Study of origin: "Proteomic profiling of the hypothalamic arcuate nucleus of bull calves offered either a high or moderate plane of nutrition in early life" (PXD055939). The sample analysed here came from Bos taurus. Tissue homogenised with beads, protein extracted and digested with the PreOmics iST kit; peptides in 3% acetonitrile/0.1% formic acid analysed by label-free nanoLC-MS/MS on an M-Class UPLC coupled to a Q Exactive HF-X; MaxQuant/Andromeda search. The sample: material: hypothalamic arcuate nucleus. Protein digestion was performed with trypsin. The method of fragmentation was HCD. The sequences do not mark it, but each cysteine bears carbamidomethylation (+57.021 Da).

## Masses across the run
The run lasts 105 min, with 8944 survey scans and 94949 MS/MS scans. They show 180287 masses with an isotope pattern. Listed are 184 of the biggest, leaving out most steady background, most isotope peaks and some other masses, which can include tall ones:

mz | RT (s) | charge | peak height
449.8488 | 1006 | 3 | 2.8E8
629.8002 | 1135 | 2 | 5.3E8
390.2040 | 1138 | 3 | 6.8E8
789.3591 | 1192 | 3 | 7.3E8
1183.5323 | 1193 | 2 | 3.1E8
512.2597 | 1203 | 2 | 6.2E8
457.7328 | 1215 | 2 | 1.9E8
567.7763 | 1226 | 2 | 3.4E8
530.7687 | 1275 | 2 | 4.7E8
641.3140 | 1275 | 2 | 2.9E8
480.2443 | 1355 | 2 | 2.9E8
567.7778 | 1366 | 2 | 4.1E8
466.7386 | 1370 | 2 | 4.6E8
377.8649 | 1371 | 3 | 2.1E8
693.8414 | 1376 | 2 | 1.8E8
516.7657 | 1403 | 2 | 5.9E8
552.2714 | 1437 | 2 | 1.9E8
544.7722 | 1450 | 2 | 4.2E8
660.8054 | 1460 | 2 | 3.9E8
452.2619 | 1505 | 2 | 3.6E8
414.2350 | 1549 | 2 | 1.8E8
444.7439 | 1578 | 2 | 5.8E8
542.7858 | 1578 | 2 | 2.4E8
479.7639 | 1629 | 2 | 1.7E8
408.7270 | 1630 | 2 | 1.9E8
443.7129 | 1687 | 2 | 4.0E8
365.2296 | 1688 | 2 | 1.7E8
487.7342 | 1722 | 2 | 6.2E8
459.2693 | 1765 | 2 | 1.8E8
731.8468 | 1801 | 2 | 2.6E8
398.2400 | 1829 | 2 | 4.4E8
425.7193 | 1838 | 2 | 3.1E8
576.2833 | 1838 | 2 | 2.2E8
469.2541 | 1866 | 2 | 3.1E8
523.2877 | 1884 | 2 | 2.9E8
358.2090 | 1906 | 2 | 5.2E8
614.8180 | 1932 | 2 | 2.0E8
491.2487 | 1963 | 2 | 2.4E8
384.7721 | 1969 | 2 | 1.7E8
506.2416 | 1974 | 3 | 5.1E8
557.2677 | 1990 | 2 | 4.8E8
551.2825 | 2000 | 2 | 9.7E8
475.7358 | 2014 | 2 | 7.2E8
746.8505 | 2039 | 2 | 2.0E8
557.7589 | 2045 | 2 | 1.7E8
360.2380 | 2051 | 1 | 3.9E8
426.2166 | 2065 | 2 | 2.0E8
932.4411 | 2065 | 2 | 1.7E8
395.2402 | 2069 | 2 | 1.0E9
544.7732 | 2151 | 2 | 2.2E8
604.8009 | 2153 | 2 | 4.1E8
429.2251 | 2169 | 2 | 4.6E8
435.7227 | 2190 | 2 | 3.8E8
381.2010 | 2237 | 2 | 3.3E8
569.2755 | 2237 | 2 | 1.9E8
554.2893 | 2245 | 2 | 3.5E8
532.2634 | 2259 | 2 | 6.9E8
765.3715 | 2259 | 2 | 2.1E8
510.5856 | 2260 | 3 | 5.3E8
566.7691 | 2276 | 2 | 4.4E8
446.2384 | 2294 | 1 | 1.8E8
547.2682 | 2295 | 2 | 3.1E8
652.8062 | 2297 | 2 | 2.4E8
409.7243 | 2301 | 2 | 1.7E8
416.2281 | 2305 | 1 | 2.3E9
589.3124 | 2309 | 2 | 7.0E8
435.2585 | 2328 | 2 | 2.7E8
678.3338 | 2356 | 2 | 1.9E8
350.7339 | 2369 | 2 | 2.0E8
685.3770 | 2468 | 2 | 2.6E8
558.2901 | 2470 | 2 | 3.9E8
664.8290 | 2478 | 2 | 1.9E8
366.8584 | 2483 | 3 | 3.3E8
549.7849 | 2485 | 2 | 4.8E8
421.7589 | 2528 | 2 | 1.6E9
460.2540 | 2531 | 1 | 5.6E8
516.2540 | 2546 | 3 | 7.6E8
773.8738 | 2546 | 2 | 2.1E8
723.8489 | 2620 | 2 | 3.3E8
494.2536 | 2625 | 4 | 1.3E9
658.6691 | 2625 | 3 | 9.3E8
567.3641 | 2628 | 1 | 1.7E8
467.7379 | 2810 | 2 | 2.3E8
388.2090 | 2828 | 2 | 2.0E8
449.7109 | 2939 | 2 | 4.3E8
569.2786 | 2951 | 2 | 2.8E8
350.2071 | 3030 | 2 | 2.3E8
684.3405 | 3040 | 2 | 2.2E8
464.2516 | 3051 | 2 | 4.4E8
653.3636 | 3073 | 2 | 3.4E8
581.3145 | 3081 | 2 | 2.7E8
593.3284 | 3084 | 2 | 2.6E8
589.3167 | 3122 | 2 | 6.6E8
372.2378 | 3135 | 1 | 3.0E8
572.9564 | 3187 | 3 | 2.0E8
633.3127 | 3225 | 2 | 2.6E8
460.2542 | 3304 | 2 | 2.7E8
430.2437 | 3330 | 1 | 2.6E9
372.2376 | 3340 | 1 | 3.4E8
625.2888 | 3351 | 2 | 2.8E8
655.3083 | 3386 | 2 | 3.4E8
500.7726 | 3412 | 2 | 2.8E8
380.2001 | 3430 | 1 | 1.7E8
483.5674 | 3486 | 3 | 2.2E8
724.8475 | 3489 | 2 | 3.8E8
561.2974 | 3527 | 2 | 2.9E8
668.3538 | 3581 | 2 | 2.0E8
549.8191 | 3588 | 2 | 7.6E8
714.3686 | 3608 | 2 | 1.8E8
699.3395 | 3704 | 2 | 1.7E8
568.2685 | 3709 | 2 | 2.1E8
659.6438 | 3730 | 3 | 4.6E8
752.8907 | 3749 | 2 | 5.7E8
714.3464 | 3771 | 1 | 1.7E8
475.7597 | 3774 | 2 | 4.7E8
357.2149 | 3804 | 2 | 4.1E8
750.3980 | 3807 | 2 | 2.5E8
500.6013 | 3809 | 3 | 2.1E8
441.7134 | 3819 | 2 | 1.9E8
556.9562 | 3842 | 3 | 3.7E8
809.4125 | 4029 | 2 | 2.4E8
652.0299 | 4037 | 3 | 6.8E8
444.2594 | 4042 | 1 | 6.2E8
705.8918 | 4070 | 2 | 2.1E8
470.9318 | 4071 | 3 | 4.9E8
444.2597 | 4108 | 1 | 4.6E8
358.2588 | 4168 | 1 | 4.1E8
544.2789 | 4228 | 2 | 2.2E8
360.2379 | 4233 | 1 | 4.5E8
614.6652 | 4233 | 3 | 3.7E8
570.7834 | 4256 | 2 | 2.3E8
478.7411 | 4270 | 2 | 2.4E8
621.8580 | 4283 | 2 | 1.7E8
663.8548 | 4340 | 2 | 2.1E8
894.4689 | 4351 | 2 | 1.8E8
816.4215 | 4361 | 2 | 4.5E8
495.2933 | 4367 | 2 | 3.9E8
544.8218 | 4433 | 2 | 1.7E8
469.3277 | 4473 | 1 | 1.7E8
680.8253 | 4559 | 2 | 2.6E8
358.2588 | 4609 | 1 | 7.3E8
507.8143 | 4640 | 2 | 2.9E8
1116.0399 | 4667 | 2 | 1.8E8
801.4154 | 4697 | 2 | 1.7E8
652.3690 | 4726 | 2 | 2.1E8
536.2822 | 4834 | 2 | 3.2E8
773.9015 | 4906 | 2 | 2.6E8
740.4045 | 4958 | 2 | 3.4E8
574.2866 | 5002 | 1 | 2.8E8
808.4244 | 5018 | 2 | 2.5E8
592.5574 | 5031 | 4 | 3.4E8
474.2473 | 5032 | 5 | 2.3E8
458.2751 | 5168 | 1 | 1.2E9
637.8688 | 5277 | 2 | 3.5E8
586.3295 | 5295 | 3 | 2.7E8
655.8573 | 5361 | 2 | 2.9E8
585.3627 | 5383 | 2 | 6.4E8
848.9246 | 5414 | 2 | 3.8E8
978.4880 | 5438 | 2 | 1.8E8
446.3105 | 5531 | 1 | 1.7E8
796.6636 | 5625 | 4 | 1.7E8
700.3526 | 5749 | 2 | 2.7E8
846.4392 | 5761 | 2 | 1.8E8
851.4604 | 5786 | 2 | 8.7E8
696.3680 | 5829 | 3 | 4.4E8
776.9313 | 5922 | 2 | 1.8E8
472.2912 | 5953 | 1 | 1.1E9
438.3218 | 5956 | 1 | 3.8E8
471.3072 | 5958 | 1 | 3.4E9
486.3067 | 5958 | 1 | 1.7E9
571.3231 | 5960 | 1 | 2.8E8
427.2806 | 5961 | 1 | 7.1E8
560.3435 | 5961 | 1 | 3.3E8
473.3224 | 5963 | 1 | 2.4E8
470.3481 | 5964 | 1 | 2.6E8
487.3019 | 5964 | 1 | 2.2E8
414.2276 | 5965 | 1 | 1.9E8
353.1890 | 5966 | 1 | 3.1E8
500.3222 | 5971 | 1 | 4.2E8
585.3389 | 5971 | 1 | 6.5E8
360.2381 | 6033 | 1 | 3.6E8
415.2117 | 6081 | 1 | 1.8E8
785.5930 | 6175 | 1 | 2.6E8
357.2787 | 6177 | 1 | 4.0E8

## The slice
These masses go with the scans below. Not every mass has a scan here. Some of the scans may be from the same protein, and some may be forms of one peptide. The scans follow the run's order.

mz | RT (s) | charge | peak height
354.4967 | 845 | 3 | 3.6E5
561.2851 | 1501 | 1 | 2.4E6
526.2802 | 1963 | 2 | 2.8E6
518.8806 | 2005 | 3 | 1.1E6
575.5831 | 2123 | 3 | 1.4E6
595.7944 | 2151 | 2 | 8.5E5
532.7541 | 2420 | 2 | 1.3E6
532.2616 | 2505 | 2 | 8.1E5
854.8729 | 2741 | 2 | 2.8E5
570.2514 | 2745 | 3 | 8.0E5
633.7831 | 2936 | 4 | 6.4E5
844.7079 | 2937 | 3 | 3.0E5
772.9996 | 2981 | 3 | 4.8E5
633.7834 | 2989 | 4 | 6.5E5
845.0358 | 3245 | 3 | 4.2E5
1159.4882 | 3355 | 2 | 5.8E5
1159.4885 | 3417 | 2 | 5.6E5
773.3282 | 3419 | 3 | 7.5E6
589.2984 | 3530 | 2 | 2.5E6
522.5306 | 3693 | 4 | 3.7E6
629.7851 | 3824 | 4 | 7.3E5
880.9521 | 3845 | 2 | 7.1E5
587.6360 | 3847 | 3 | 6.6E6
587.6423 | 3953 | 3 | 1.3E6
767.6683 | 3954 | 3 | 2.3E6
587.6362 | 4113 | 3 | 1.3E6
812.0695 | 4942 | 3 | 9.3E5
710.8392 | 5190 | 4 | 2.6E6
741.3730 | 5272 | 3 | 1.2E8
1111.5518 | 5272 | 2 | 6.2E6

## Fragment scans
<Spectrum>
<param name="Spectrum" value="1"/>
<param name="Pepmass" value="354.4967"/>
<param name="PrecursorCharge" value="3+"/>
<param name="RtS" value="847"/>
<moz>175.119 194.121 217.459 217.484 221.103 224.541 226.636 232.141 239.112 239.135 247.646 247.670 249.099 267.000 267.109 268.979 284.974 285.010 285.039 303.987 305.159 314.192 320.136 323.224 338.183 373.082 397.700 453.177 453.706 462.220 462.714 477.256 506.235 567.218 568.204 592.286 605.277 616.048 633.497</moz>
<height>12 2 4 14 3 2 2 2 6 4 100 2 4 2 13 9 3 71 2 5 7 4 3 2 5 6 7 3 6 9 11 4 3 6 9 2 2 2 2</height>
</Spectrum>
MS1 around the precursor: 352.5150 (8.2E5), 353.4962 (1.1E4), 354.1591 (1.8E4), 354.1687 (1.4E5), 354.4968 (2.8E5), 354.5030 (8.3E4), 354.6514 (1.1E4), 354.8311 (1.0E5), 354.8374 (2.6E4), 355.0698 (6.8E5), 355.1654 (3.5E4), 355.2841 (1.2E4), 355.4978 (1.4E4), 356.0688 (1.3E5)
Identified fragments:
m/z 175.119: y1
m/z 247.646: y3^2
m/z 305.159: y4^2
m/z 462.714: y7^2
m/z 267.109: b2
m/z 453.177: b4
m/z 568.204: b5
m/z 314.192: y2-NH3
m/z 477.256: y3-NH3
m/z 239.135: y3-NH3^2
m/z 592.286: y4-NH3
m/z 453.706: y7-H2O^2
m/z 249.099: b2-H2O
m/z 320.136: b3-H2O
m/z 239.112: a2
Potential peptides:
1. HEAN[Deamidated]DYRR (near certain, 98%)
Protein: Glial fibrillary acidic protein (GFAP, Q28115)

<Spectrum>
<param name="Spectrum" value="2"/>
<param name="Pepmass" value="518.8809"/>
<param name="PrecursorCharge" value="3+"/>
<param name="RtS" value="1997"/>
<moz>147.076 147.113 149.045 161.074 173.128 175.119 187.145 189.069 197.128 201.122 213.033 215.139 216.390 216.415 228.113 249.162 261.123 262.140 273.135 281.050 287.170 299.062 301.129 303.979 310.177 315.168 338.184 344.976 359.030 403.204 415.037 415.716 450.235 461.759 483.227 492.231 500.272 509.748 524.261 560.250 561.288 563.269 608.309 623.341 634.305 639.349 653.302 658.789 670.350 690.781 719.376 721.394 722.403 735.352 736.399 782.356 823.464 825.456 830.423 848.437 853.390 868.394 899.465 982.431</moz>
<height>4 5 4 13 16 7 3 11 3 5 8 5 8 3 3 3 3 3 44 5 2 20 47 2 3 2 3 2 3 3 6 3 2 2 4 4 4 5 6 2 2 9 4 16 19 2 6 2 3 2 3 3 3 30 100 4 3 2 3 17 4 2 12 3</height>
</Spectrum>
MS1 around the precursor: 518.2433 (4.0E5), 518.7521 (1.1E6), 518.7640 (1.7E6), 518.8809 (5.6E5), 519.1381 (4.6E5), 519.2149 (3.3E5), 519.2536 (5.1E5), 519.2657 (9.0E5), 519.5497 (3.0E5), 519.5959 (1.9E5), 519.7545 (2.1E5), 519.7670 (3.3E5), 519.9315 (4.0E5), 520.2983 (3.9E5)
Identified fragments:
m/z 175.119: y1
m/z 338.184: y2
m/z 524.261: y3
m/z 653.302: y4
m/z 782.356: y5
m/z 853.390: y6
m/z 982.431: y7
m/z 560.250: y8^2
m/z 690.781: y10^2
m/z 658.789: y10-CH4SO^2
m/z 147.076: a2
m/z 261.123: a3
Potential peptides:
1. SSNM[Oxidation]HEAEEWYR (very likely, 90%)
Protein: Glial fibrillary acidic protein (GFAP, Q28115)

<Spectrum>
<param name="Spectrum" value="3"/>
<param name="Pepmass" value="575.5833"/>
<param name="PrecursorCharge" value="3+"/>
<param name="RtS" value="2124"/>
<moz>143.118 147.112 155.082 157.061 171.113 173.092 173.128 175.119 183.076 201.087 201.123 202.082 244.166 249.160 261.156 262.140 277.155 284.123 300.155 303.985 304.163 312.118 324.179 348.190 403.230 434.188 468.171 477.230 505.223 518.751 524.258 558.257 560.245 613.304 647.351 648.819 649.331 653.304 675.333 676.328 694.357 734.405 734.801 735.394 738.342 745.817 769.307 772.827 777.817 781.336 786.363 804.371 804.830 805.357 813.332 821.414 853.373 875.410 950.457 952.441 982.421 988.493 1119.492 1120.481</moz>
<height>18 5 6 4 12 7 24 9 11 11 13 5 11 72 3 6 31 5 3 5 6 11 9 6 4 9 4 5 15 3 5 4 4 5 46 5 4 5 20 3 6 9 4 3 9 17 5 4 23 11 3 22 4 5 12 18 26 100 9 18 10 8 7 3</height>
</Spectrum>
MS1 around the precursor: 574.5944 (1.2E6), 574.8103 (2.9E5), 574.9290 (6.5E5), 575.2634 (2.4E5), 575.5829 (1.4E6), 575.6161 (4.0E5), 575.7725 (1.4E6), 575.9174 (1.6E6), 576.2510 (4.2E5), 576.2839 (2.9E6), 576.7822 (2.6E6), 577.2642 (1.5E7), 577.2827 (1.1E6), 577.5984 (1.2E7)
Relative to scan 2, this peptide measures about 170.11 Da heavier. Recurring here: scan 2's y1, y3, y4, y6, y7 and y8^2.
Identified fragments:
m/z 175.119: y1
m/z 524.258: y3
m/z 653.304: y4
m/z 853.373: y6
m/z 982.421: y7
m/z 1119.492: y8
m/z 560.245: y8^2
m/z 777.817: y12^2
m/z 813.332: y13^2
m/z 171.113: b2
m/z 745.817: y12-CH4SO^2
m/z 769.307: y12-NH3^2
m/z 781.336: y13-CH4SO^2
m/z 804.830: y13-NH3^2
m/z 143.118: a2
Potential peptides:
1. VASSNM[Oxidation]HEAEEWYR (near certain, 99%)
Protein: Glial fibrillary acidic protein (GFAP, Q28115)

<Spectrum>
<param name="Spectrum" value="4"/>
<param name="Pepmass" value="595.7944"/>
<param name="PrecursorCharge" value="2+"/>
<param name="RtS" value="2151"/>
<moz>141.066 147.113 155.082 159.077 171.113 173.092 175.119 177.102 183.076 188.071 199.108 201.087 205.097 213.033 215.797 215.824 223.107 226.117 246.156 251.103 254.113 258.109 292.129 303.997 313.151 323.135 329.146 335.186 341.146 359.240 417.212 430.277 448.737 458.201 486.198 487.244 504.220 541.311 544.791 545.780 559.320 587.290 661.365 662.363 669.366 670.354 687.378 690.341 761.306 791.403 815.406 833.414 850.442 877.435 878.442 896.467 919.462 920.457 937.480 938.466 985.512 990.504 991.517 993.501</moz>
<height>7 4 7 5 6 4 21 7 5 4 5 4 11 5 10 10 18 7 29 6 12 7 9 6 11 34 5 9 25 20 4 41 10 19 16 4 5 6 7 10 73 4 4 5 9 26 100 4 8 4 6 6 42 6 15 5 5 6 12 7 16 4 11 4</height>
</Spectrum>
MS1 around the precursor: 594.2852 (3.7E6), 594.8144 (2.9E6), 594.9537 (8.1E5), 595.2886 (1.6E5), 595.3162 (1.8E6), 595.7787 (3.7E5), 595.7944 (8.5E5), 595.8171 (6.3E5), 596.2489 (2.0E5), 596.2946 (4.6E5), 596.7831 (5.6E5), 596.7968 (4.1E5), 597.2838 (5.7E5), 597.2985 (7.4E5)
Identified fragments:
m/z 175.119: y1
m/z 246.156: y2
m/z 359.240: y3
m/z 430.277: y4
m/z 559.320: y5
m/z 687.378: y6
m/z 850.442: y7
m/z 919.462: y8
m/z 990.504: y9
m/z 201.087: b2
m/z 341.146: b4
m/z 761.306: b7
m/z 541.311: y5-H2O
m/z 669.366: y6-H2O
m/z 670.354: y6-NH3
m/z 335.186: y6-H2O^2
m/z 833.414: y7-NH3
m/z 417.212: y7-NH3^2
m/z 487.244: y9-NH3^2
m/z 183.076: b2-H2O
m/z 254.113: b3-H2O
m/z 323.135: b4-H2O
m/z 486.198: b5-H2O
m/z 173.092: a2
m/z 313.151: a4
m/z 141.066: int AS[Dehydrated]
m/z 258.109: int QE
m/z 292.129: int YQ
m/z 329.146: int QEA
Potential peptides:
1. EAAS[Dehydrated]YQEALAR (likely, 65%)
2. E[Dehydrated]AASYQEALAR (long shot, 20%)
Protein: Glial fibrillary acidic protein (GFAP, Q28115)

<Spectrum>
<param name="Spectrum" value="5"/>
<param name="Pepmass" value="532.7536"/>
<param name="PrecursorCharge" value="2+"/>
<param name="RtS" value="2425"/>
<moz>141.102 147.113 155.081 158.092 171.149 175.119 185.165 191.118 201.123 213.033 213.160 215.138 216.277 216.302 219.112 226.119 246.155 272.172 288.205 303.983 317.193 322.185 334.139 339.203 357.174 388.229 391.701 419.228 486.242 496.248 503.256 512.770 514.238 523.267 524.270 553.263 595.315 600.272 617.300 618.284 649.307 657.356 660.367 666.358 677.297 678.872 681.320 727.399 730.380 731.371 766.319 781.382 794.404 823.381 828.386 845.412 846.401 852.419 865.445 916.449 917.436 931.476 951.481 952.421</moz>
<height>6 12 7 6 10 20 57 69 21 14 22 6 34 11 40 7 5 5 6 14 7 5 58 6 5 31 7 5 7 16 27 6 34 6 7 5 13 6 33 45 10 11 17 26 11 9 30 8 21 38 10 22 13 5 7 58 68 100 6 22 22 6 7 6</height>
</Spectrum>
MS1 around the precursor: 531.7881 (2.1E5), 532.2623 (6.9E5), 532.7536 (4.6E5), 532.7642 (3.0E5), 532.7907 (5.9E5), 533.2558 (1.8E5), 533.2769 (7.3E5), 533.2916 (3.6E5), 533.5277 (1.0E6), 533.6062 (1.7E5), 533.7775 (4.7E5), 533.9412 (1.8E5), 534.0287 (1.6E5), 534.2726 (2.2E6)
Identified fragments:
m/z 175.119: y1
m/z 246.155: y2
m/z 317.193: y3
m/z 388.229: y4
m/z 503.256: y5
m/z 618.284: y6
m/z 731.371: y7
m/z 846.401: y8
m/z 917.436: y9
m/z 219.112: b2
m/z 334.139: b3
m/z 158.092: y1-NH3
m/z 600.272: y6-H2O
m/z 828.386: y8-H2O
m/z 191.118: a2
Potential peptides:
1. FADLN[Deamidated]DAAAR (very likely, 95%)
Protein: Glial fibrillary acidic protein (GFAP, Q28115)

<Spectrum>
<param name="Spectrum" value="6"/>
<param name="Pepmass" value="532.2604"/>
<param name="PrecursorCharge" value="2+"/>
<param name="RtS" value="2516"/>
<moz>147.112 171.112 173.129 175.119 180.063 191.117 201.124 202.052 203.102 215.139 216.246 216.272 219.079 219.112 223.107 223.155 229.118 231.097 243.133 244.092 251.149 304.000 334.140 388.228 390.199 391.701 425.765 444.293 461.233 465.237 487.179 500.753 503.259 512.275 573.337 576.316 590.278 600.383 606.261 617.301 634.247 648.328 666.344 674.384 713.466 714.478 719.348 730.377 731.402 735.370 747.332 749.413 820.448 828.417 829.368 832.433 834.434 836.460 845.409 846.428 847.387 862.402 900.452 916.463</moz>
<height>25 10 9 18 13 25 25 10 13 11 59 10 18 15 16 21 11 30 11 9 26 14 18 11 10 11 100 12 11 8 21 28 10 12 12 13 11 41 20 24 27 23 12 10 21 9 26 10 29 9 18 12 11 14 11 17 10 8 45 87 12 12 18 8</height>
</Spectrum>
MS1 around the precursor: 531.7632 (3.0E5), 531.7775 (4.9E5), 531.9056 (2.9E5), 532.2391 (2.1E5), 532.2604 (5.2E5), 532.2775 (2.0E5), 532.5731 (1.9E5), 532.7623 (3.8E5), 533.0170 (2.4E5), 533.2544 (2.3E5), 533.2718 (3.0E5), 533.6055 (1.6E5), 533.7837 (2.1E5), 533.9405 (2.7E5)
Compared with scan 5, this peptide measures about 0.99 Da lighter. Shared peaks include that scan's b2, b3, y1, y4 and y5. Shifted by that mass: scan 5's y6 to 617.301, y7 to 730.377, y8 to 845.409.
Identified fragments:
m/z 175.119: y1
m/z 388.228: y4
m/z 503.259: y5
m/z 617.301: y6
m/z 730.377: y7
m/z 845.409: y8
m/z 219.112: b2
m/z 334.140: b3
m/z 747.332: b7
m/z 191.117: a2
Potential peptides:
1. FADLNDAAAR (near certain, 99%)
Protein: Glial fibrillary acidic protein (GFAP, Q28115)
Probable co-eluting peptide: HM[Oxidation]MAFIEQEANEK/3 at m/z 531.91, with y1 147.112, y3 390.199, y4 461.233, b4 487.179, y5 590.278, b5 634.247

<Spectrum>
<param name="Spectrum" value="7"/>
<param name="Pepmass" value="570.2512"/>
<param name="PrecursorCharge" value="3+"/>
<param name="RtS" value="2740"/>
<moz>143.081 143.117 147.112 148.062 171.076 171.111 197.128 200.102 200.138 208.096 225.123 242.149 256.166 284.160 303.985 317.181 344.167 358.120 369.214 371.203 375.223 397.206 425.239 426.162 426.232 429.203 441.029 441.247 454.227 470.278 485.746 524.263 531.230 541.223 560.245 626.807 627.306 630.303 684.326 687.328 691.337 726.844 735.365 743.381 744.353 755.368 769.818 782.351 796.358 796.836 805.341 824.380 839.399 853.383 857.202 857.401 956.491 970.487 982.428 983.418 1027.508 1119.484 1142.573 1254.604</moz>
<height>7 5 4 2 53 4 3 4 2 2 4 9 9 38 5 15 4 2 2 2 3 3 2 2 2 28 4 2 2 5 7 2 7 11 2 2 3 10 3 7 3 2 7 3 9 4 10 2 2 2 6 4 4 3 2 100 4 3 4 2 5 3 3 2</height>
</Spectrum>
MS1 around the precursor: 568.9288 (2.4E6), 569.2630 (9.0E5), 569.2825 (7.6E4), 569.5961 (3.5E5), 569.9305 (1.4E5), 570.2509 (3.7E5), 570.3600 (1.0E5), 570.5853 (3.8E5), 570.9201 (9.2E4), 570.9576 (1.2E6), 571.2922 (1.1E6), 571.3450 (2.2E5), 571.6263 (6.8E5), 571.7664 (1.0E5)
Relative to scan 3, the neutral mass is about 16.00 Da lighter. Recurring here: scan 3's b2, y3, y6, y7, y8 and y8^2. Moved by the same mass, divided by the ion's charge: scan 3's y12^2 to 769.818, y13^2 to 805.341.
Identified fragments:
m/z 524.263: y3
m/z 782.351: y5
m/z 853.383: y6
m/z 982.428: y7
m/z 1119.484: y8
m/z 560.245: y8^2
m/z 769.818: y12^2
m/z 805.341: y13^2
m/z 171.111: b2
m/z 796.836: y13-NH3^2
m/z 143.117: a2
Potential peptides:
1. VASSNMHEAEEWYR (very likely, 90%)
Protein: Glial fibrillary acidic protein (GFAP, Q28115)

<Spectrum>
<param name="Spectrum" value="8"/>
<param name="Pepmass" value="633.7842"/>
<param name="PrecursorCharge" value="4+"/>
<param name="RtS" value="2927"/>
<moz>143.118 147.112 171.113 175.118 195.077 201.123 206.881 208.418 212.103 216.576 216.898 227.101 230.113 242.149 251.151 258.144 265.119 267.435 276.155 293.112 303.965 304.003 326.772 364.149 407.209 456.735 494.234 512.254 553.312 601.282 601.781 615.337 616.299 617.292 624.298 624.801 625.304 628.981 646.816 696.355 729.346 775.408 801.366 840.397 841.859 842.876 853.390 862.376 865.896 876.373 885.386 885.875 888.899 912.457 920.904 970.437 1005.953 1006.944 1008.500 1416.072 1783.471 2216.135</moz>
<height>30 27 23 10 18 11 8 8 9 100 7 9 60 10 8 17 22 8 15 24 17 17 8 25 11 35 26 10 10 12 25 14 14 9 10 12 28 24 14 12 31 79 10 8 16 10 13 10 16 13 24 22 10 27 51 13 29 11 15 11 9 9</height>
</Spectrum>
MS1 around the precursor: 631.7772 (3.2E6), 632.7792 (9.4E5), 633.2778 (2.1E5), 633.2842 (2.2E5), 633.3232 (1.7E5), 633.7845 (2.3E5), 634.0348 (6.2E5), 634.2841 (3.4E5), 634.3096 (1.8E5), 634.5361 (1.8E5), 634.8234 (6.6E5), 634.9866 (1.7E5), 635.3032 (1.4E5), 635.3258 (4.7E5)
Identified fragments:
m/z 147.112: y1
m/z 553.312: y4
m/z 841.859: y13^2
m/z 885.386: y14^2
m/z 920.904: y15^2
m/z 970.437: y16^2
m/z 1005.953: y17^2
m/z 230.113: b2
m/z 876.373: y14-H2O^2
m/z 888.899: y15-CH4SO^2
m/z 212.103: b2-H2O
m/z 242.149: int AVA
m/z 258.144: int VAS
m/z 364.149: int YEA
Potential peptides:
1. TQYEAVASSNM[Oxidation]HEAEEWYRSK (very likely, 90%)
Protein: Glial fibrillary acidic protein (GFAP, Q28115)

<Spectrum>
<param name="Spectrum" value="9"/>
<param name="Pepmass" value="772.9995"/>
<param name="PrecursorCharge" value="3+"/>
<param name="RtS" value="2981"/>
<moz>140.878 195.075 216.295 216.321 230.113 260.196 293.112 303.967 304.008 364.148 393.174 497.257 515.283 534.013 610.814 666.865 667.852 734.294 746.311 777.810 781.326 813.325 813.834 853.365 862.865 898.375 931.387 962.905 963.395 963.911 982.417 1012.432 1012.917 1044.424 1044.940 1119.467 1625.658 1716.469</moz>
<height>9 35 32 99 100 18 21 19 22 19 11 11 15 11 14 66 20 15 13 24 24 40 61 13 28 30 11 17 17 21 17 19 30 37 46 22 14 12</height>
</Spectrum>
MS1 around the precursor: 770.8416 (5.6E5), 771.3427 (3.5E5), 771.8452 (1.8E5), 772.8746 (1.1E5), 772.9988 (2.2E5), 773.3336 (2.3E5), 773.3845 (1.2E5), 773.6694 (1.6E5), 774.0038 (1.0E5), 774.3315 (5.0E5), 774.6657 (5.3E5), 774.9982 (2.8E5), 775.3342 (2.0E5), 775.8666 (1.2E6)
Compared with scan 8, this peptide measures about 215.13 Da lighter. Shared peaks include that scan's b2. Moved by the same mass, divided by the ion's charge: scan 8's y13^2 to 734.294 (y11^2 here), y14^2 to 777.810 (y12^2 here), y15^2 to 813.325 (y13^2 here), y16^2 to 862.865 (y14^2 here), y17^2 to 898.375 (y15^2 here).
Identified fragments:
m/z 853.365: y6
m/z 982.417: y7
m/z 1119.467: y8
m/z 734.294: y11^2
m/z 777.810: y12^2
m/z 1625.658: y13
m/z 813.325: y13^2
m/z 862.865: y14^2
m/z 898.375: y15^2
m/z 962.905: y16^2
m/z 1044.424: y17^2
m/z 230.113: b2
m/z 393.174: b3
m/z 781.326: y13-CH4SO^2
m/z 1012.432: y17-CH4SO^2
m/z 364.148: int YEA
Potential peptides:
1. TQYEAVASSNM[Oxidation]HEAEEWYR (near certain, 99%)
Protein: Glial fibrillary acidic protein (GFAP, Q28115)

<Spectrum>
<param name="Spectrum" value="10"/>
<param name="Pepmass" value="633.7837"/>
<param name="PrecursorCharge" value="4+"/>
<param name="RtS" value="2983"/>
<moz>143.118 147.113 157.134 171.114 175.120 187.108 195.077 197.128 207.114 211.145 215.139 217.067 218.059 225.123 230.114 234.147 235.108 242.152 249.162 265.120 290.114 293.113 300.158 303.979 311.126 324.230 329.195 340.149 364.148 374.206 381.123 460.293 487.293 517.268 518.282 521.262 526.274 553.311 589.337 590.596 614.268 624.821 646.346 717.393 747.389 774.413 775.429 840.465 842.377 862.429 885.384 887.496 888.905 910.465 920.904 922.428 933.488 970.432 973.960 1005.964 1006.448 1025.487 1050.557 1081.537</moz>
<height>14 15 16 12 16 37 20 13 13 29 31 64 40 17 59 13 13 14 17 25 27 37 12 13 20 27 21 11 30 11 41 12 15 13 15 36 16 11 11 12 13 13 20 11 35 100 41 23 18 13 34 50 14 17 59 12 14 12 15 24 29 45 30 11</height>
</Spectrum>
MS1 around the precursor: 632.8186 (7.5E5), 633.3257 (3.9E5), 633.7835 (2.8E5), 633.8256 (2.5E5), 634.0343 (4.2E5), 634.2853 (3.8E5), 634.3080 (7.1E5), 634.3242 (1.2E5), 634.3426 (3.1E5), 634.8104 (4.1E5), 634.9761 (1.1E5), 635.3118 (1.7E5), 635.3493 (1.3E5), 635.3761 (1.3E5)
The same precursor as scan 8. The peaks in common include scan 8's b2, y1, y4, y14^2, y15^2, y16^2 and y17^2.
Identified fragments:
m/z 147.113: y1
m/z 234.147: y2
m/z 553.311: y4
m/z 885.384: y14^2
m/z 590.596: y14^3
m/z 920.904: y15^2
m/z 614.268: y15^3
m/z 970.432: y16^2
m/z 1005.964: y17^2
m/z 230.114: b2
m/z 888.905: y15-CH4SO^2
m/z 973.960: y17-CH4SO^2
Potential peptides:
1. TQYEAVASSNM[Oxidation]HEAEEWYRSK (very likely, 90%)
Protein: Glial fibrillary acidic protein (GFAP, Q28115)
Probable co-eluting peptide: GCYIGQELTAR/2 at m/z 634.31, with y1 175.120, b2 218.059, b3 381.123, y5 589.337, y6 717.393, y7 774.413, y8 887.496, y9 1050.557

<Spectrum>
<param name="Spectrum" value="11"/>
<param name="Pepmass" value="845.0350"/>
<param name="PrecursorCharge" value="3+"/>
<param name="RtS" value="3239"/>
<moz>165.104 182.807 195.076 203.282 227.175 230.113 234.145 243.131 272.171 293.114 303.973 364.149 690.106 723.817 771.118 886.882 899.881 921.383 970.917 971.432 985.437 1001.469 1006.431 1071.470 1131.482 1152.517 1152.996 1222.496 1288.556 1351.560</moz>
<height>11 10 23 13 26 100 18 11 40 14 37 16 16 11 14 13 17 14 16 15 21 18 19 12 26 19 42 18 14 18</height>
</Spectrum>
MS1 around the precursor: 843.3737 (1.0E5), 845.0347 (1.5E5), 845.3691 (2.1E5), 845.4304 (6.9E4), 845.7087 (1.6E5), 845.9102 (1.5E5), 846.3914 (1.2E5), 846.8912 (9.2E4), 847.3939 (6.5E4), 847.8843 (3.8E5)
Relative to scan 8, this peptide measures about 0.98 Da heavier. The peaks in common include scan 8's b2. Moved by the same mass, divided by the ion's charge: that scan's y15^2 to 921.383, y16^2 to 970.917, y17^2 to 1006.431.
Identified fragments:
m/z 234.145: y2
m/z 921.383: y15^2
m/z 970.917: y16^2
m/z 1006.431: y17^2
m/z 1152.517: y19^2
m/z 230.113: b2
m/z 364.149: int YEA
Potential peptides:
1. TQYEAVASSN[Deamidated]M[Oxidation]HEAEEWYRSK (toss-up, 60%)
2. TQYEAVASSNM[Oxidation]HEAEEWYR[Deamidated]SK (long shot, 10%)
Protein: Glial fibrillary acidic protein (GFAP, Q28115), if the peptide is right

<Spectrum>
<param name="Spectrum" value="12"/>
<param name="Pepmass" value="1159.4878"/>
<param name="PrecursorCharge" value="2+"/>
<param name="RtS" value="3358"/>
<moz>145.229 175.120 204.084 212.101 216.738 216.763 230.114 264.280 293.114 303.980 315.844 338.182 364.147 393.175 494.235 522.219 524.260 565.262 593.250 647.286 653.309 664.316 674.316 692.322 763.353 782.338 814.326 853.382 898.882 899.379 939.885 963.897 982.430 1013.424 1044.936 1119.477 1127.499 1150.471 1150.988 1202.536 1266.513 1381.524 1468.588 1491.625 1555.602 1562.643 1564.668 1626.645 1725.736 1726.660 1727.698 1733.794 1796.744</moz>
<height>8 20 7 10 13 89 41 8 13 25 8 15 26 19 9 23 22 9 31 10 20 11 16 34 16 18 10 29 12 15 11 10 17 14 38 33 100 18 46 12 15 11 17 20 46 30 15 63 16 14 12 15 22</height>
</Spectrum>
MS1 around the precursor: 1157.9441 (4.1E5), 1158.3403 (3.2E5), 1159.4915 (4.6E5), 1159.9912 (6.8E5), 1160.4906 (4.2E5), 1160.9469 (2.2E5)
Relative to scan 9, the neutral mass is about 0.98 Da heavier. Recurring here: scan 9's b2, b3, y6, y7 and y8. Shifted by that mass, divided by the ion's charge: scan 9's y13 to 1626.645, y15^2 to 898.882, y17^2 to 1044.936.
Identified fragments:
m/z 175.120: y1
m/z 338.182: y2
m/z 524.260: y3
m/z 653.309: y4
m/z 782.338: y5
m/z 853.382: y6
m/z 982.430: y7
m/z 1119.477: y8
m/z 1266.513: y9
m/z 1381.524: y10
m/z 1468.588: y11
m/z 1555.602: y12
m/z 1626.645: y13
m/z 1725.736: y14
m/z 1796.744: y15
m/z 898.882: y15^2
m/z 1044.936: y17^2
m/z 230.114: b2
m/z 393.175: b3
m/z 522.219: b4
m/z 593.250: b5
m/z 692.322: b6
m/z 763.353: b7
m/z 1562.643: y13-CH4SO
m/z 212.101: b2-H2O
m/z 674.316: b6-H2O
m/z 565.262: a5
m/z 1150.471: parent-H2O^2
m/z 1150.988: parent-NH3^2
m/z 293.114: int YE
m/z 364.147: int YEA
m/z 899.379: y15^2+i
Potential peptides:
1. TQYEAVASSN[Deamidated]M[Oxidation]HEAEEWYR (near certain, 99%)
Protein: Glial fibrillary acidic protein (GFAP, Q28115)

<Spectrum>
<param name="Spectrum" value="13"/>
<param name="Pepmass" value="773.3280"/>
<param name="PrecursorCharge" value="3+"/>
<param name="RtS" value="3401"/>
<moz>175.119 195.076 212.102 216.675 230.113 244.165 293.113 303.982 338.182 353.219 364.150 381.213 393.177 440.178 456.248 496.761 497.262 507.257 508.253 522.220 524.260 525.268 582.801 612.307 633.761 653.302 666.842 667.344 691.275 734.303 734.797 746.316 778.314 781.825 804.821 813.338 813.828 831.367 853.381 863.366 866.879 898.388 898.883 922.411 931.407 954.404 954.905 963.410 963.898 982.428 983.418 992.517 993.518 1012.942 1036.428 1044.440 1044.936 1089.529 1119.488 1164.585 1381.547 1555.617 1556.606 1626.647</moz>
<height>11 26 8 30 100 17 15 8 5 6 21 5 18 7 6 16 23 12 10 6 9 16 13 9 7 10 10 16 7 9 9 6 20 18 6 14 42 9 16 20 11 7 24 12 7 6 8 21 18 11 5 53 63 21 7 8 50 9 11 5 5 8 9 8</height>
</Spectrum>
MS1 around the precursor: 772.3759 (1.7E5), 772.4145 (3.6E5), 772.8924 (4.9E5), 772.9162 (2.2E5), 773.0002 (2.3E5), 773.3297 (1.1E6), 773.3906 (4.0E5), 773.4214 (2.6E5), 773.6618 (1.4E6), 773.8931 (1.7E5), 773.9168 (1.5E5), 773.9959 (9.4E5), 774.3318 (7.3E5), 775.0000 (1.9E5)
The same neutral mass as scan 12, at another charge. Shared peaks include scan 12's y6, y7, y8, y10, y12, y13, y15^2 and y17^2.
Identified fragments:
m/z 175.119: y1
m/z 338.182: y2
m/z 524.260: y3
m/z 653.302: y4
m/z 853.381: y6
m/z 982.428: y7
m/z 1119.488: y8
m/z 633.761: y9^2
m/z 1381.547: y10
m/z 691.275: y10^2
m/z 734.797: y11^2
m/z 1555.617: y12
m/z 778.314: y12^2
m/z 1626.647: y13
m/z 813.828: y13^2
m/z 863.366: y14^2
m/z 898.883: y15^2
m/z 963.410: y16^2
m/z 1044.936: y17^2
m/z 230.113: b2
m/z 393.177: b3
m/z 522.220: b4
m/z 781.825: y13-CH4SO^2
m/z 804.821: y13-H2O^2
m/z 831.367: y14-CH4SO^2
m/z 866.879: y15-CH4SO^2
m/z 931.407: y16-CH4SO^2
m/z 954.404: y16-H2O^2
m/z 954.905: y16-NH3^2
m/z 1036.428: y17-NH3^2
m/z 212.102: b2-H2O
m/z 293.113: int YE
m/z 364.150: int YEA
Potential peptides:
1. TQYEAVASSN[Deamidated]M[Oxidation]HEAEEWYR (near certain, 99%)
Protein: Glial fibrillary acidic protein (GFAP, Q28115)

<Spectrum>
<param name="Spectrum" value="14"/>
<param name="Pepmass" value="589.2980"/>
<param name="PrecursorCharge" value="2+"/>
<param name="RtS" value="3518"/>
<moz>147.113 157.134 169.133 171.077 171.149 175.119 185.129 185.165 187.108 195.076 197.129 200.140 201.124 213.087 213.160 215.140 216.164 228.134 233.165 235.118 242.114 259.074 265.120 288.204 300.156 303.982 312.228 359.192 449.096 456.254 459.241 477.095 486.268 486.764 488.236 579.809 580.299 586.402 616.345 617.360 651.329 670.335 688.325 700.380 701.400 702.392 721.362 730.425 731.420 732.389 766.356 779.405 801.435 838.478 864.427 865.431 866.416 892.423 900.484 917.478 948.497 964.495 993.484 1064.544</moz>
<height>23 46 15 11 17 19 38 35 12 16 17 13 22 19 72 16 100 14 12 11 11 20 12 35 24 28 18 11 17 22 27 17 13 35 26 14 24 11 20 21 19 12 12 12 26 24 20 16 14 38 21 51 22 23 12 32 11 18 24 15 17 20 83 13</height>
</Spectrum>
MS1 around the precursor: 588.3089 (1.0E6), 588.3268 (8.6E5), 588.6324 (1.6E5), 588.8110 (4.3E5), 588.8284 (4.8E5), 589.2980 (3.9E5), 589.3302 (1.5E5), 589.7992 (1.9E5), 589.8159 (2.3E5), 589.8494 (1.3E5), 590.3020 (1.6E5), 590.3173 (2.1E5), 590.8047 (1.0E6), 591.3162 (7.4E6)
Identified fragments:
m/z 175.119: y1
m/z 288.204: y2
m/z 617.360: y5
m/z 732.389: y6
m/z 892.423: y7
m/z 185.129: b2
m/z 486.268: y4-H2O
m/z 488.236: y8-H2O^2
m/z 157.134: a2
m/z 580.299: parent-H2O^2
Potential peptides:
1. ALTCDLESLR (near certain, 99%)
Protein: Glial fibrillary acidic protein (GFAP, Q28115)

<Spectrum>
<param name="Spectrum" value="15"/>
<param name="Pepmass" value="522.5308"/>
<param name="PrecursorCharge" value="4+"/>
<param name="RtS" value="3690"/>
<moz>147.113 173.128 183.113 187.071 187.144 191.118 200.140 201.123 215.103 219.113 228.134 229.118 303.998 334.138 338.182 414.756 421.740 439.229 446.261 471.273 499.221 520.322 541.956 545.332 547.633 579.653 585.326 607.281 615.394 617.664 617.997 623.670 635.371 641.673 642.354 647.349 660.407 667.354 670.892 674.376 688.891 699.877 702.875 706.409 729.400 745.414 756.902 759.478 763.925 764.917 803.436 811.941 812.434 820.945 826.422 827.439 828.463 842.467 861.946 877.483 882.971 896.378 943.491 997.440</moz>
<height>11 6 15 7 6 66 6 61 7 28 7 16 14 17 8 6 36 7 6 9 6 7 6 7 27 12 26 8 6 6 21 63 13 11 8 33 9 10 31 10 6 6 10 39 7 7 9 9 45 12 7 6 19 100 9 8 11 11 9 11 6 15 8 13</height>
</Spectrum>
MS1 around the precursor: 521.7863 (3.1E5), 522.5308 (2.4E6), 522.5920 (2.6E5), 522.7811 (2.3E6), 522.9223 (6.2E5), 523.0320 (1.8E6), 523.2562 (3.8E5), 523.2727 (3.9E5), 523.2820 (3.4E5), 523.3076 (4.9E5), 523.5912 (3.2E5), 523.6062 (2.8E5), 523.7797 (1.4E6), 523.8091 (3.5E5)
Identified fragments:
m/z 147.113: y1
m/z 615.394: y5
m/z 635.371: y11^2
m/z 670.892: y12^2
m/z 706.409: y13^2
m/z 471.273: y13^3
m/z 763.925: y14^2
m/z 820.945: y15^2
m/z 547.633: y15^3
m/z 877.483: y16^2
m/z 585.326: y16^3
m/z 623.670: y17^3
m/z 647.349: y18^3
m/z 219.113: b2
m/z 334.138: b3
m/z 200.140: y2-H2O
m/z 201.123: y2-NH3
m/z 811.941: y15-H2O^2
m/z 812.434: y15-NH3^2
m/z 607.281: b12-NH3^2
m/z 191.118: a2
m/z 187.071: int AD
m/z 228.134: int LN
m/z 229.118: int DL
Potential peptides:
1. FADLNDAAARNAELLRQAK (near certain, 99%)
Protein: Glial fibrillary acidic protein (GFAP, Q28115)

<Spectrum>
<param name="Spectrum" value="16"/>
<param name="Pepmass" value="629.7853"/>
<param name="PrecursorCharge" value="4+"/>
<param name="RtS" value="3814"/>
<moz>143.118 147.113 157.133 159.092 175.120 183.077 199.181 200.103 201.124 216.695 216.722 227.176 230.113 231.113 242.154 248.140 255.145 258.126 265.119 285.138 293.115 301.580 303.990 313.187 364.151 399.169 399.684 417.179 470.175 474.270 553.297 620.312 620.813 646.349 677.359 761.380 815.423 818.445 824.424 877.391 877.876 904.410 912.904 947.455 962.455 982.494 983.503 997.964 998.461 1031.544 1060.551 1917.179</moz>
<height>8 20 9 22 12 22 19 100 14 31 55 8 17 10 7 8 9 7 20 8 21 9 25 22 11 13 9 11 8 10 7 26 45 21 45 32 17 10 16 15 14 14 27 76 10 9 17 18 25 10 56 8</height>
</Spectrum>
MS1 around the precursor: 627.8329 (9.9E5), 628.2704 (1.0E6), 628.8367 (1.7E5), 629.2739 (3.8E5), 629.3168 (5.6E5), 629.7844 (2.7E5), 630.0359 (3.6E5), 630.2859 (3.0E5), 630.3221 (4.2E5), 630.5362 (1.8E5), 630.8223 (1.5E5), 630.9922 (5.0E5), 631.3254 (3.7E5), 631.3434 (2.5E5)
Relative to scan 10, the neutral mass is about 15.99 Da lighter. The peaks in common include scan 10's b2 and y1. Moved by the same mass, divided by the ion's charge: that scan's y14^2 to 877.391, y15^2 to 912.904, y16^2 to 962.455, y17^2 to 997.964.
Identified fragments:
m/z 147.113: y1
m/z 877.391: y14^2
m/z 912.904: y15^2
m/z 962.455: y16^2
m/z 997.964: y17^2
m/z 230.113: b2
m/z 904.410: y15-NH3^2
m/z 159.092: imm W
m/z 998.461: y17^2+i
Potential peptides:
1. TQYEAVASSNMHEAEEWYRSK (very likely, 90%)
Protein: Glial fibrillary acidic protein (GFAP, Q28115)
Probable co-eluting peptide: AQIWDTAGLER/2 at m/z 630.32, with y1 175.120, b2 200.103, b3 313.187, y4 474.270, y7 761.380, y9 1060.551

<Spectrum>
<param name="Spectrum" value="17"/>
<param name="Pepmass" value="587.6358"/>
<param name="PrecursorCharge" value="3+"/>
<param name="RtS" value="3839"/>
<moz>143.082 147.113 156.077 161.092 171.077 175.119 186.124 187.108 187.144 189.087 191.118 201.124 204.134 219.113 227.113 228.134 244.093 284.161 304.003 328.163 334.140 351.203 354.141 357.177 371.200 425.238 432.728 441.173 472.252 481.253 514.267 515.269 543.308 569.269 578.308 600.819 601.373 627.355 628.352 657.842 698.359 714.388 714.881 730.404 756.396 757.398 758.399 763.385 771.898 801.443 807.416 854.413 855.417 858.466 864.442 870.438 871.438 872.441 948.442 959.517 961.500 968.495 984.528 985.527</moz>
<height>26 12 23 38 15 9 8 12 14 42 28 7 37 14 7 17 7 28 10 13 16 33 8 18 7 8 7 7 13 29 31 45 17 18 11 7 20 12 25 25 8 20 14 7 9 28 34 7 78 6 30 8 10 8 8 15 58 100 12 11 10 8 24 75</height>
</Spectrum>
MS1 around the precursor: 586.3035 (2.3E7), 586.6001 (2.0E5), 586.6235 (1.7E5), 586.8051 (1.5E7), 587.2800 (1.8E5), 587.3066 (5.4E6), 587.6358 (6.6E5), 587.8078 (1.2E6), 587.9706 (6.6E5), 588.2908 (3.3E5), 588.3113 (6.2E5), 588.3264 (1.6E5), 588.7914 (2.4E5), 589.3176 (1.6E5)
Against scan 5, the neutral mass is about 696.39 Da heavier. Shared peaks include scan 5's b2, b3 and y1.
Identified fragments:
m/z 175.119: y1
m/z 601.373: y5
m/z 543.308: y10^2
m/z 600.819: y11^2
m/z 657.842: y12^2
m/z 714.388: y13^2
m/z 771.898: y14^2
m/z 807.416: y15^2
m/z 219.113: b2
m/z 334.140: b3
m/z 763.385: y14-NH3^2
m/z 191.118: a2
Potential peptides:
1. FADLNDAAARN[Deamidated]AELLR (very likely, 95%)
Protein: Glial fibrillary acidic protein (GFAP, Q28115)

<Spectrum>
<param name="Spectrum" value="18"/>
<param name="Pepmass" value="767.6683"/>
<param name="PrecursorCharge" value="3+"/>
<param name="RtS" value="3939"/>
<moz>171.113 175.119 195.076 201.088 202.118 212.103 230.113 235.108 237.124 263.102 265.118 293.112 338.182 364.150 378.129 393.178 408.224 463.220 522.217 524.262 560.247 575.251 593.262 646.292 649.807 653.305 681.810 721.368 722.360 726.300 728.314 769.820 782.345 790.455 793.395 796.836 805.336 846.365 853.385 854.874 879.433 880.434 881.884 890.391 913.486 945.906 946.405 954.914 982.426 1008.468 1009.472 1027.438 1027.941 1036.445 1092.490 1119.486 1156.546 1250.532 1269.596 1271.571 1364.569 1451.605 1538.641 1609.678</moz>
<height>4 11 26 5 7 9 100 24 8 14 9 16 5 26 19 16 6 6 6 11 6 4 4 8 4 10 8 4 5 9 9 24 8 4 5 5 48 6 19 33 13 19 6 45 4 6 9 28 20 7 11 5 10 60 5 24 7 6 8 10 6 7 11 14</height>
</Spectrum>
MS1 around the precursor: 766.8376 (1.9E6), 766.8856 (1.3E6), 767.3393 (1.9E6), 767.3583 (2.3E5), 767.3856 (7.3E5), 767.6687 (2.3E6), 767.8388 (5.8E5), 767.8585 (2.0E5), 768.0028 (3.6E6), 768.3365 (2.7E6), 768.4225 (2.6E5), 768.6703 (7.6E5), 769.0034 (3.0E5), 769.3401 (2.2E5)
Compared with scan 9, the neutral mass is about 15.99 Da lighter. The peaks in common include scan 9's b2, b3, y6, y7 and y8. Moved by the same mass, divided by the ion's charge: scan 9's y11^2 to 726.300, y12^2 to 769.820, y13 to 1609.678, y13^2 to 805.336, y14^2 to 854.874.
Identified fragments:
m/z 175.119: y1
m/z 338.182: y2
m/z 524.262: y3
m/z 653.305: y4
m/z 782.345: y5
m/z 853.385: y6
m/z 982.426: y7
m/z 1119.486: y8
m/z 560.247: y8^2
m/z 1250.532: y9
m/z 1364.569: y10
m/z 1451.605: y11
m/z 726.300: y11^2
m/z 1538.641: y12
m/z 769.820: y12^2
m/z 1609.678: y13
m/z 805.336: y13^2
m/z 854.874: y14^2
m/z 890.391: y15^2
m/z 954.914: y16^2
m/z 1036.445: y17^2
m/z 230.113: b2
m/z 393.178: b3
m/z 522.217: b4
m/z 593.262: b5
m/z 846.365: y14-NH3^2
m/z 881.884: y15-NH3^2
m/z 945.906: y16-H2O^2
m/z 946.405: y16-NH3^2
m/z 1027.438: y17-H2O^2
m/z 1027.941: y17-NH3^2
m/z 212.103: b2-H2O
m/z 575.251: b5-H2O
m/z 202.118: a2
m/z 171.113: int AV
m/z 201.088: int EA
m/z 265.118: int YE-CO
m/z 293.112: int YE
m/z 364.150: int YEA
m/z 463.220: int YEAV
Potential peptides:
1. TQYEAVASSNMHEAEEWYR (near certain, 99%)
Protein: Glial fibrillary acidic protein (GFAP, Q28115)
Probable co-eluting peptide: DFDFESANAQFNK/2 at m/z 766.84, with b2 263.102, b3 378.129, y3 408.224, y6 721.368, y8 879.433, y9 1008.468

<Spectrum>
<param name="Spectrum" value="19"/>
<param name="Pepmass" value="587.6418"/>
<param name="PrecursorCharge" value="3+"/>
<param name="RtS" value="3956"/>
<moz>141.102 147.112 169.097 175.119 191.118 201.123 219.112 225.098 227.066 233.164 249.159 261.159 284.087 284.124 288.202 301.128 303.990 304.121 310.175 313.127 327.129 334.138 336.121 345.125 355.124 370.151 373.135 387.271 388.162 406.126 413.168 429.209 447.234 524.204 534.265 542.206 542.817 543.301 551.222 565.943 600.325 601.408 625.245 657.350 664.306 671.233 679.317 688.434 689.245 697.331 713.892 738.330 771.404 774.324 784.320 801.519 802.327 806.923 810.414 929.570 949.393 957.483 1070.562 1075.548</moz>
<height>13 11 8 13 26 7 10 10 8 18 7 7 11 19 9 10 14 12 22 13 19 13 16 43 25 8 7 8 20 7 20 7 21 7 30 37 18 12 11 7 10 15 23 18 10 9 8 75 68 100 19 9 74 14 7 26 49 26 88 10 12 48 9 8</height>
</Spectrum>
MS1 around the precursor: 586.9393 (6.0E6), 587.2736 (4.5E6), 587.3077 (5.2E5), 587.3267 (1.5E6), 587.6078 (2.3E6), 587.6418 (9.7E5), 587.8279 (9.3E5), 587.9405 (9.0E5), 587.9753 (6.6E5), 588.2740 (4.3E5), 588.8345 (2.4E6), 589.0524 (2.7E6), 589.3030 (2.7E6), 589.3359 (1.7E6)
Identified fragments:
m/z 175.119: y1
m/z 288.202: y2
m/z 542.817: y10^2
m/z 600.325: y11^2
m/z 657.350: y12^2
m/z 713.892: y13^2
m/z 771.404: y14^2
m/z 806.923: y15^2
m/z 219.112: b2
m/z 334.138: b3
m/z 429.209: b4-H2O
m/z 191.118: a2
Potential peptides:
1. FADLNDAAARNAELLR as its M+1 isotope (near certain, 99%)
Protein: Glial fibrillary acidic protein (GFAP, Q28115)

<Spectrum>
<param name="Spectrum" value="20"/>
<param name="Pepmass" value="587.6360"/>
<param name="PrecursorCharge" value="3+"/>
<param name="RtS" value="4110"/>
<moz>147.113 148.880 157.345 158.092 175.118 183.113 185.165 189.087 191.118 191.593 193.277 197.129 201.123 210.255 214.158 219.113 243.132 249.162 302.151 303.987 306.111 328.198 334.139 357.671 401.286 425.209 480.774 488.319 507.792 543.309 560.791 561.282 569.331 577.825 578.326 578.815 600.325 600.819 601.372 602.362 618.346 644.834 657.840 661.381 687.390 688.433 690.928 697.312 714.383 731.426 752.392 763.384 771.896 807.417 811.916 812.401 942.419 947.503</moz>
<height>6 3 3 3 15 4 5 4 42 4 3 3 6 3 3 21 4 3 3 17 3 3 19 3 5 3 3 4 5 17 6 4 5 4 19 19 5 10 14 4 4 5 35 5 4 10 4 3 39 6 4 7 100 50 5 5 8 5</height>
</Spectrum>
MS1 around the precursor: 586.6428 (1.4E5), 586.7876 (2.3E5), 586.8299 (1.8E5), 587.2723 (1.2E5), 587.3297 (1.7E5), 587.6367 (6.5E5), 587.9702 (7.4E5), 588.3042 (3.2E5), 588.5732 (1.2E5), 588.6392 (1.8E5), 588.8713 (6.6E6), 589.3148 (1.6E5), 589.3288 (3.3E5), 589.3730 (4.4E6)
Same precursor as scan 17, but 5 min later. The peaks in common include scan 17's y1, y5, y10^2, y11^2, y12^2, y13^2, y14^2 and y15^2.
Identified fragments:
m/z 175.118: y1
m/z 401.286: y3
m/z 601.372: y5
m/z 507.792: y9^2
m/z 543.309: y10^2
m/z 600.819: y11^2
m/z 657.840: y12^2
m/z 714.383: y13^2
m/z 771.896: y14^2
m/z 807.417: y15^2
m/z 219.113: b2
m/z 334.139: b3
m/z 158.092: y1-NH3
m/z 763.384: y14-NH3^2
m/z 191.118: a2
m/z 243.132: int EL
Potential peptides:
1. FADLNDAAARN[Deamidated]AELLR (near certain, 98%)
Protein: Glial fibrillary acidic protein (GFAP, Q28115)

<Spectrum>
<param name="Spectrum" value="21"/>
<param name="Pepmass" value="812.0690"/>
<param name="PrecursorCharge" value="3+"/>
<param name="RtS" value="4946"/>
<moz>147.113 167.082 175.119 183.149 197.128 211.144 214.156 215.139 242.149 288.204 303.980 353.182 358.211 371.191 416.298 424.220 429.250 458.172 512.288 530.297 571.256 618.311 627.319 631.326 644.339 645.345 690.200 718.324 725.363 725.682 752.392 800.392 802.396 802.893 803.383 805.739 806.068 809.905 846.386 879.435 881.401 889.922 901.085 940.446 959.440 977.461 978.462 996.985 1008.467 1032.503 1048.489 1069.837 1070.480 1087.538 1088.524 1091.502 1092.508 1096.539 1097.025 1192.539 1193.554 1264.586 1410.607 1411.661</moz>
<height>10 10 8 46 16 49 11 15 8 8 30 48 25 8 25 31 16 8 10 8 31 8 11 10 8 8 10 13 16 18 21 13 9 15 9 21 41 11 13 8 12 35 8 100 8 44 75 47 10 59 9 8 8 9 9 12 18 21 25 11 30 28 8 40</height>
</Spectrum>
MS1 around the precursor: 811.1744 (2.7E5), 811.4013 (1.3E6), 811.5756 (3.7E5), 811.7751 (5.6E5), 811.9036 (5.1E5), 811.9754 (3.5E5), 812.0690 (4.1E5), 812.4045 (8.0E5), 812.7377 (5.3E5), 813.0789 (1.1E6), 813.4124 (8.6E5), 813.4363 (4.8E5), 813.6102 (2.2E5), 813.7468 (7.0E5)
Identified fragments:
m/z 175.119: y1
m/z 631.326: y11^2
m/z 752.392: y13^2
m/z 809.905: y14^2
m/z 889.922: y15^2
m/z 940.446: y16^2
m/z 996.985: y17^2
m/z 1032.503: y18^2
m/z 1097.025: y19^2
m/z 242.149: b2
m/z 371.191: b3
m/z 881.401: y15-NH3^2
m/z 1088.524: y19-NH3^2
m/z 353.182: b3-H2O
m/z 424.220: b4-H2O
m/z 214.156: a2
m/z 806.068: parent-H2O^3
Potential peptides:
1. QLQ[Deamidated]ALTCDLESLRGTNESLER (toss-up, 50%)
2. Q[Deamidated]LQALTCDLESLRGTNESLER (toss-up, 40%)
Protein: Glial fibrillary acidic protein (GFAP, Q28115)

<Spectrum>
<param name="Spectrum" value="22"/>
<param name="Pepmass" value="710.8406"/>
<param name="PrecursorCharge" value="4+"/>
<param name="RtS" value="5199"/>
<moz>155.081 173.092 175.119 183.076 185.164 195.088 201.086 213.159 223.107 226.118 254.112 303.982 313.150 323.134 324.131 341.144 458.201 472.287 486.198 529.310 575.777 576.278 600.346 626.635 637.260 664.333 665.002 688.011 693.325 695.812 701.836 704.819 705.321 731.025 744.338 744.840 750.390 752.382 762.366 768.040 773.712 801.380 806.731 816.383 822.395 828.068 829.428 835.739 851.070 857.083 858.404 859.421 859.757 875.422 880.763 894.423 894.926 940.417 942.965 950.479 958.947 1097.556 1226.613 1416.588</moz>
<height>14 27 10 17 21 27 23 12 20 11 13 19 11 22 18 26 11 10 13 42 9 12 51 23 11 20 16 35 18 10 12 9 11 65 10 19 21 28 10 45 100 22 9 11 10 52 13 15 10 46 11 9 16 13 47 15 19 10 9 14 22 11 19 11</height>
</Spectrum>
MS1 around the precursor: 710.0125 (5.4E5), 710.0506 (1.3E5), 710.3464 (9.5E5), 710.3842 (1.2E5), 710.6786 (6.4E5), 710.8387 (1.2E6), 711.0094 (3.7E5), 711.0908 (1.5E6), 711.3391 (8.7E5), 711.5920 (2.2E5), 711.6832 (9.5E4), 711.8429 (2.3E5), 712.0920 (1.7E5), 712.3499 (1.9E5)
Identified fragments:
m/z 175.119: y1
m/z 637.260: y5
m/z 575.777: y10^2
m/z 704.819: y12^2
m/z 626.635: y16^3
m/z 664.333: y17^3
m/z 688.011: y18^3
m/z 731.025: y19^3
m/z 828.068: y21^3
m/z 857.083: y22^3
m/z 880.763: y23^3
m/z 201.086: b2
m/z 773.712: b21^3
m/z 695.812: y12-H2O^2
m/z 894.926: y15-H2O^2
m/z 183.076: b2-H2O
m/z 254.112: b3-H2O
m/z 341.144: b4-H2O
m/z 173.092: a2
m/z 576.278: y10^2+i
m/z 705.321: y12^2+i
Potential peptides:
1. EAASYQEALARLEEEGQSLKDEM[Oxidation]AR (near certain, 99%)
Protein: Glial fibrillary acidic protein (GFAP, Q28115)

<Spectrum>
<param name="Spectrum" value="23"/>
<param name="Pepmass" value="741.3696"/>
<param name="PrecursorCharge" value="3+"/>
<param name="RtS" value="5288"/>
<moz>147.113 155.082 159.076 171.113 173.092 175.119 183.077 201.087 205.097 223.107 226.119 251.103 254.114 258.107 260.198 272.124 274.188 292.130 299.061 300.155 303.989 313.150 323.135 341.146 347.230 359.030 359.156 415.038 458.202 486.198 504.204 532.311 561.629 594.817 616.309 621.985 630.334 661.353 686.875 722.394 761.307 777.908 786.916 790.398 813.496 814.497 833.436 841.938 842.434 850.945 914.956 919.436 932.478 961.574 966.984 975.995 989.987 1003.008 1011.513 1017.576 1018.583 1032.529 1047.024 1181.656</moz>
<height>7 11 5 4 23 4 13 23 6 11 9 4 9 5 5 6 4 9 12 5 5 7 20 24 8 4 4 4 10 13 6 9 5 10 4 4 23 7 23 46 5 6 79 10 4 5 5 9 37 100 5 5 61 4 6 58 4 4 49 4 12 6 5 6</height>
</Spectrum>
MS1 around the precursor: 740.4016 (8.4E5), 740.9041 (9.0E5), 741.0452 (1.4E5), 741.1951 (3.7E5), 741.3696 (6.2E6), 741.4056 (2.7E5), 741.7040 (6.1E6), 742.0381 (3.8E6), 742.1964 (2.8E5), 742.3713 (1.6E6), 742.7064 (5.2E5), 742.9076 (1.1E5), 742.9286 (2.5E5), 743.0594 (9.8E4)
Identified fragments:
m/z 147.113: y1
m/z 260.198: y2
m/z 347.230: y3
m/z 532.311: y5
m/z 661.353: y6
m/z 790.398: y7
m/z 919.436: y8
m/z 1032.529: y9
m/z 594.817: y10^2
m/z 630.334: y11^2
m/z 686.875: y12^2
m/z 722.394: y13^2
m/z 786.916: y14^2
m/z 850.945: y15^2
m/z 932.478: y16^2
m/z 975.995: y17^2
m/z 1011.513: y18^2
m/z 1047.024: y19^2
m/z 201.087: b2
m/z 272.124: b3
m/z 359.156: b4
m/z 777.908: y14-H2O^2
m/z 841.938: y15-H2O^2
m/z 842.434: y15-NH3^2
m/z 966.984: y17-H2O^2
m/z 1003.008: y18-NH3^2
m/z 183.077: b2-H2O
m/z 254.114: b3-H2O
m/z 341.146: b4-H2O
m/z 504.204: b5-H2O
m/z 761.307: b7-H2O
m/z 173.092: a2
m/z 159.076: int AS
m/z 223.107: int SY-CO
m/z 251.103: int SY
m/z 258.107: int QE
m/z 292.130: int YQ
Potential peptides:
1. EAASYQEALARLEEEGQSLK (near certain, 99%)
Protein: Glial fibrillary acidic protein (GFAP, Q28115)

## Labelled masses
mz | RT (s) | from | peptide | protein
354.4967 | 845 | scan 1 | HEAN[Deamidated]DYRR | GFAP
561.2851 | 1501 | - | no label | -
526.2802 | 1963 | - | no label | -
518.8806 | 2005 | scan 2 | SSNM[Oxidation]HEAEEWYR | GFAP
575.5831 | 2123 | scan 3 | VASSNM[Oxidation]HEAEEWYR | GFAP
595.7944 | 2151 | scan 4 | EAAS[Dehydrated]YQEALAR (site uncertain) | GFAP
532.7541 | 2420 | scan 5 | FADLN[Deamidated]DAAAR | GFAP
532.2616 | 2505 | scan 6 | FADLNDAAAR | GFAP
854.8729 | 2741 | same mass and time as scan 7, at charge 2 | VASSNMHEAEEWYR | GFAP
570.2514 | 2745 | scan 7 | VASSNMHEAEEWYR | GFAP
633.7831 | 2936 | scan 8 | TQYEAVASSNM[Oxidation]HEAEEWYRSK | GFAP
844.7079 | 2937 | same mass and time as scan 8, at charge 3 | TQYEAVASSNM[Oxidation]HEAEEWYRSK | GFAP
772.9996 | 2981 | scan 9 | TQYEAVASSNM[Oxidation]HEAEEWYR | GFAP
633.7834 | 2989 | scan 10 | TQYEAVASSNM[Oxidation]HEAEEWYRSK | GFAP
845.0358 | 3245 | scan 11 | TQYEAVASSN[Deamidated]M[Oxidation]HEAEEWYRSK (uncertain) | GFAP, if the peptide is right
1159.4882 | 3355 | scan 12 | TQYEAVASSN[Deamidated]M[Oxidation]HEAEEWYR | GFAP
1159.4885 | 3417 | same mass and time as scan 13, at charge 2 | TQYEAVASSN[Deamidated]M[Oxidation]HEAEEWYR | GFAP
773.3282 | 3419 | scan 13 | TQYEAVASSN[Deamidated]M[Oxidation]HEAEEWYR | GFAP
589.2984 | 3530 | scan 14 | ALTCDLESLR | GFAP
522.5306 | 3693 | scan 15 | FADLNDAAARNAELLRQAK | GFAP
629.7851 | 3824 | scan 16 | TQYEAVASSNMHEAEEWYRSK | GFAP
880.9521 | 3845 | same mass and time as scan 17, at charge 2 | FADLNDAAARN[Deamidated]AELLR | GFAP
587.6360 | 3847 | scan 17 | FADLNDAAARN[Deamidated]AELLR | GFAP
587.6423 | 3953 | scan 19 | FADLNDAAARNAELLR as its M+1 isotope | GFAP
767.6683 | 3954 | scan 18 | TQYEAVASSNMHEAEEWYR | GFAP
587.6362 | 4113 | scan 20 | FADLNDAAARN[Deamidated]AELLR | GFAP
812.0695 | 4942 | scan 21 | QLQ[Deamidated]ALTCDLESLRGTNESLER (site uncertain) | GFAP
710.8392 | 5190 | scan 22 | EAASYQEALARLEEEGQSLKDEM[Oxidation]AR | GFAP
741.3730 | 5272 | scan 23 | EAASYQEALARLEEEGQSLK | GFAP
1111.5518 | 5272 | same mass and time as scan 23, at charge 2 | EAASYQEALARLEEEGQSLK | GFAP

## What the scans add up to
- Scans 1, 2, 3, 4, 5, 6, 7, 8, 9, 10, 12, 13, 14, 15, 16, 17, 18, 19, 20, 21, 22 and 23: 13 peptides of Glial fibrillary acidic protein (GFAP, Q28115). These scans cover residues 236-304 and 316-340 of its 428 residues. Scan 11 may belong here too.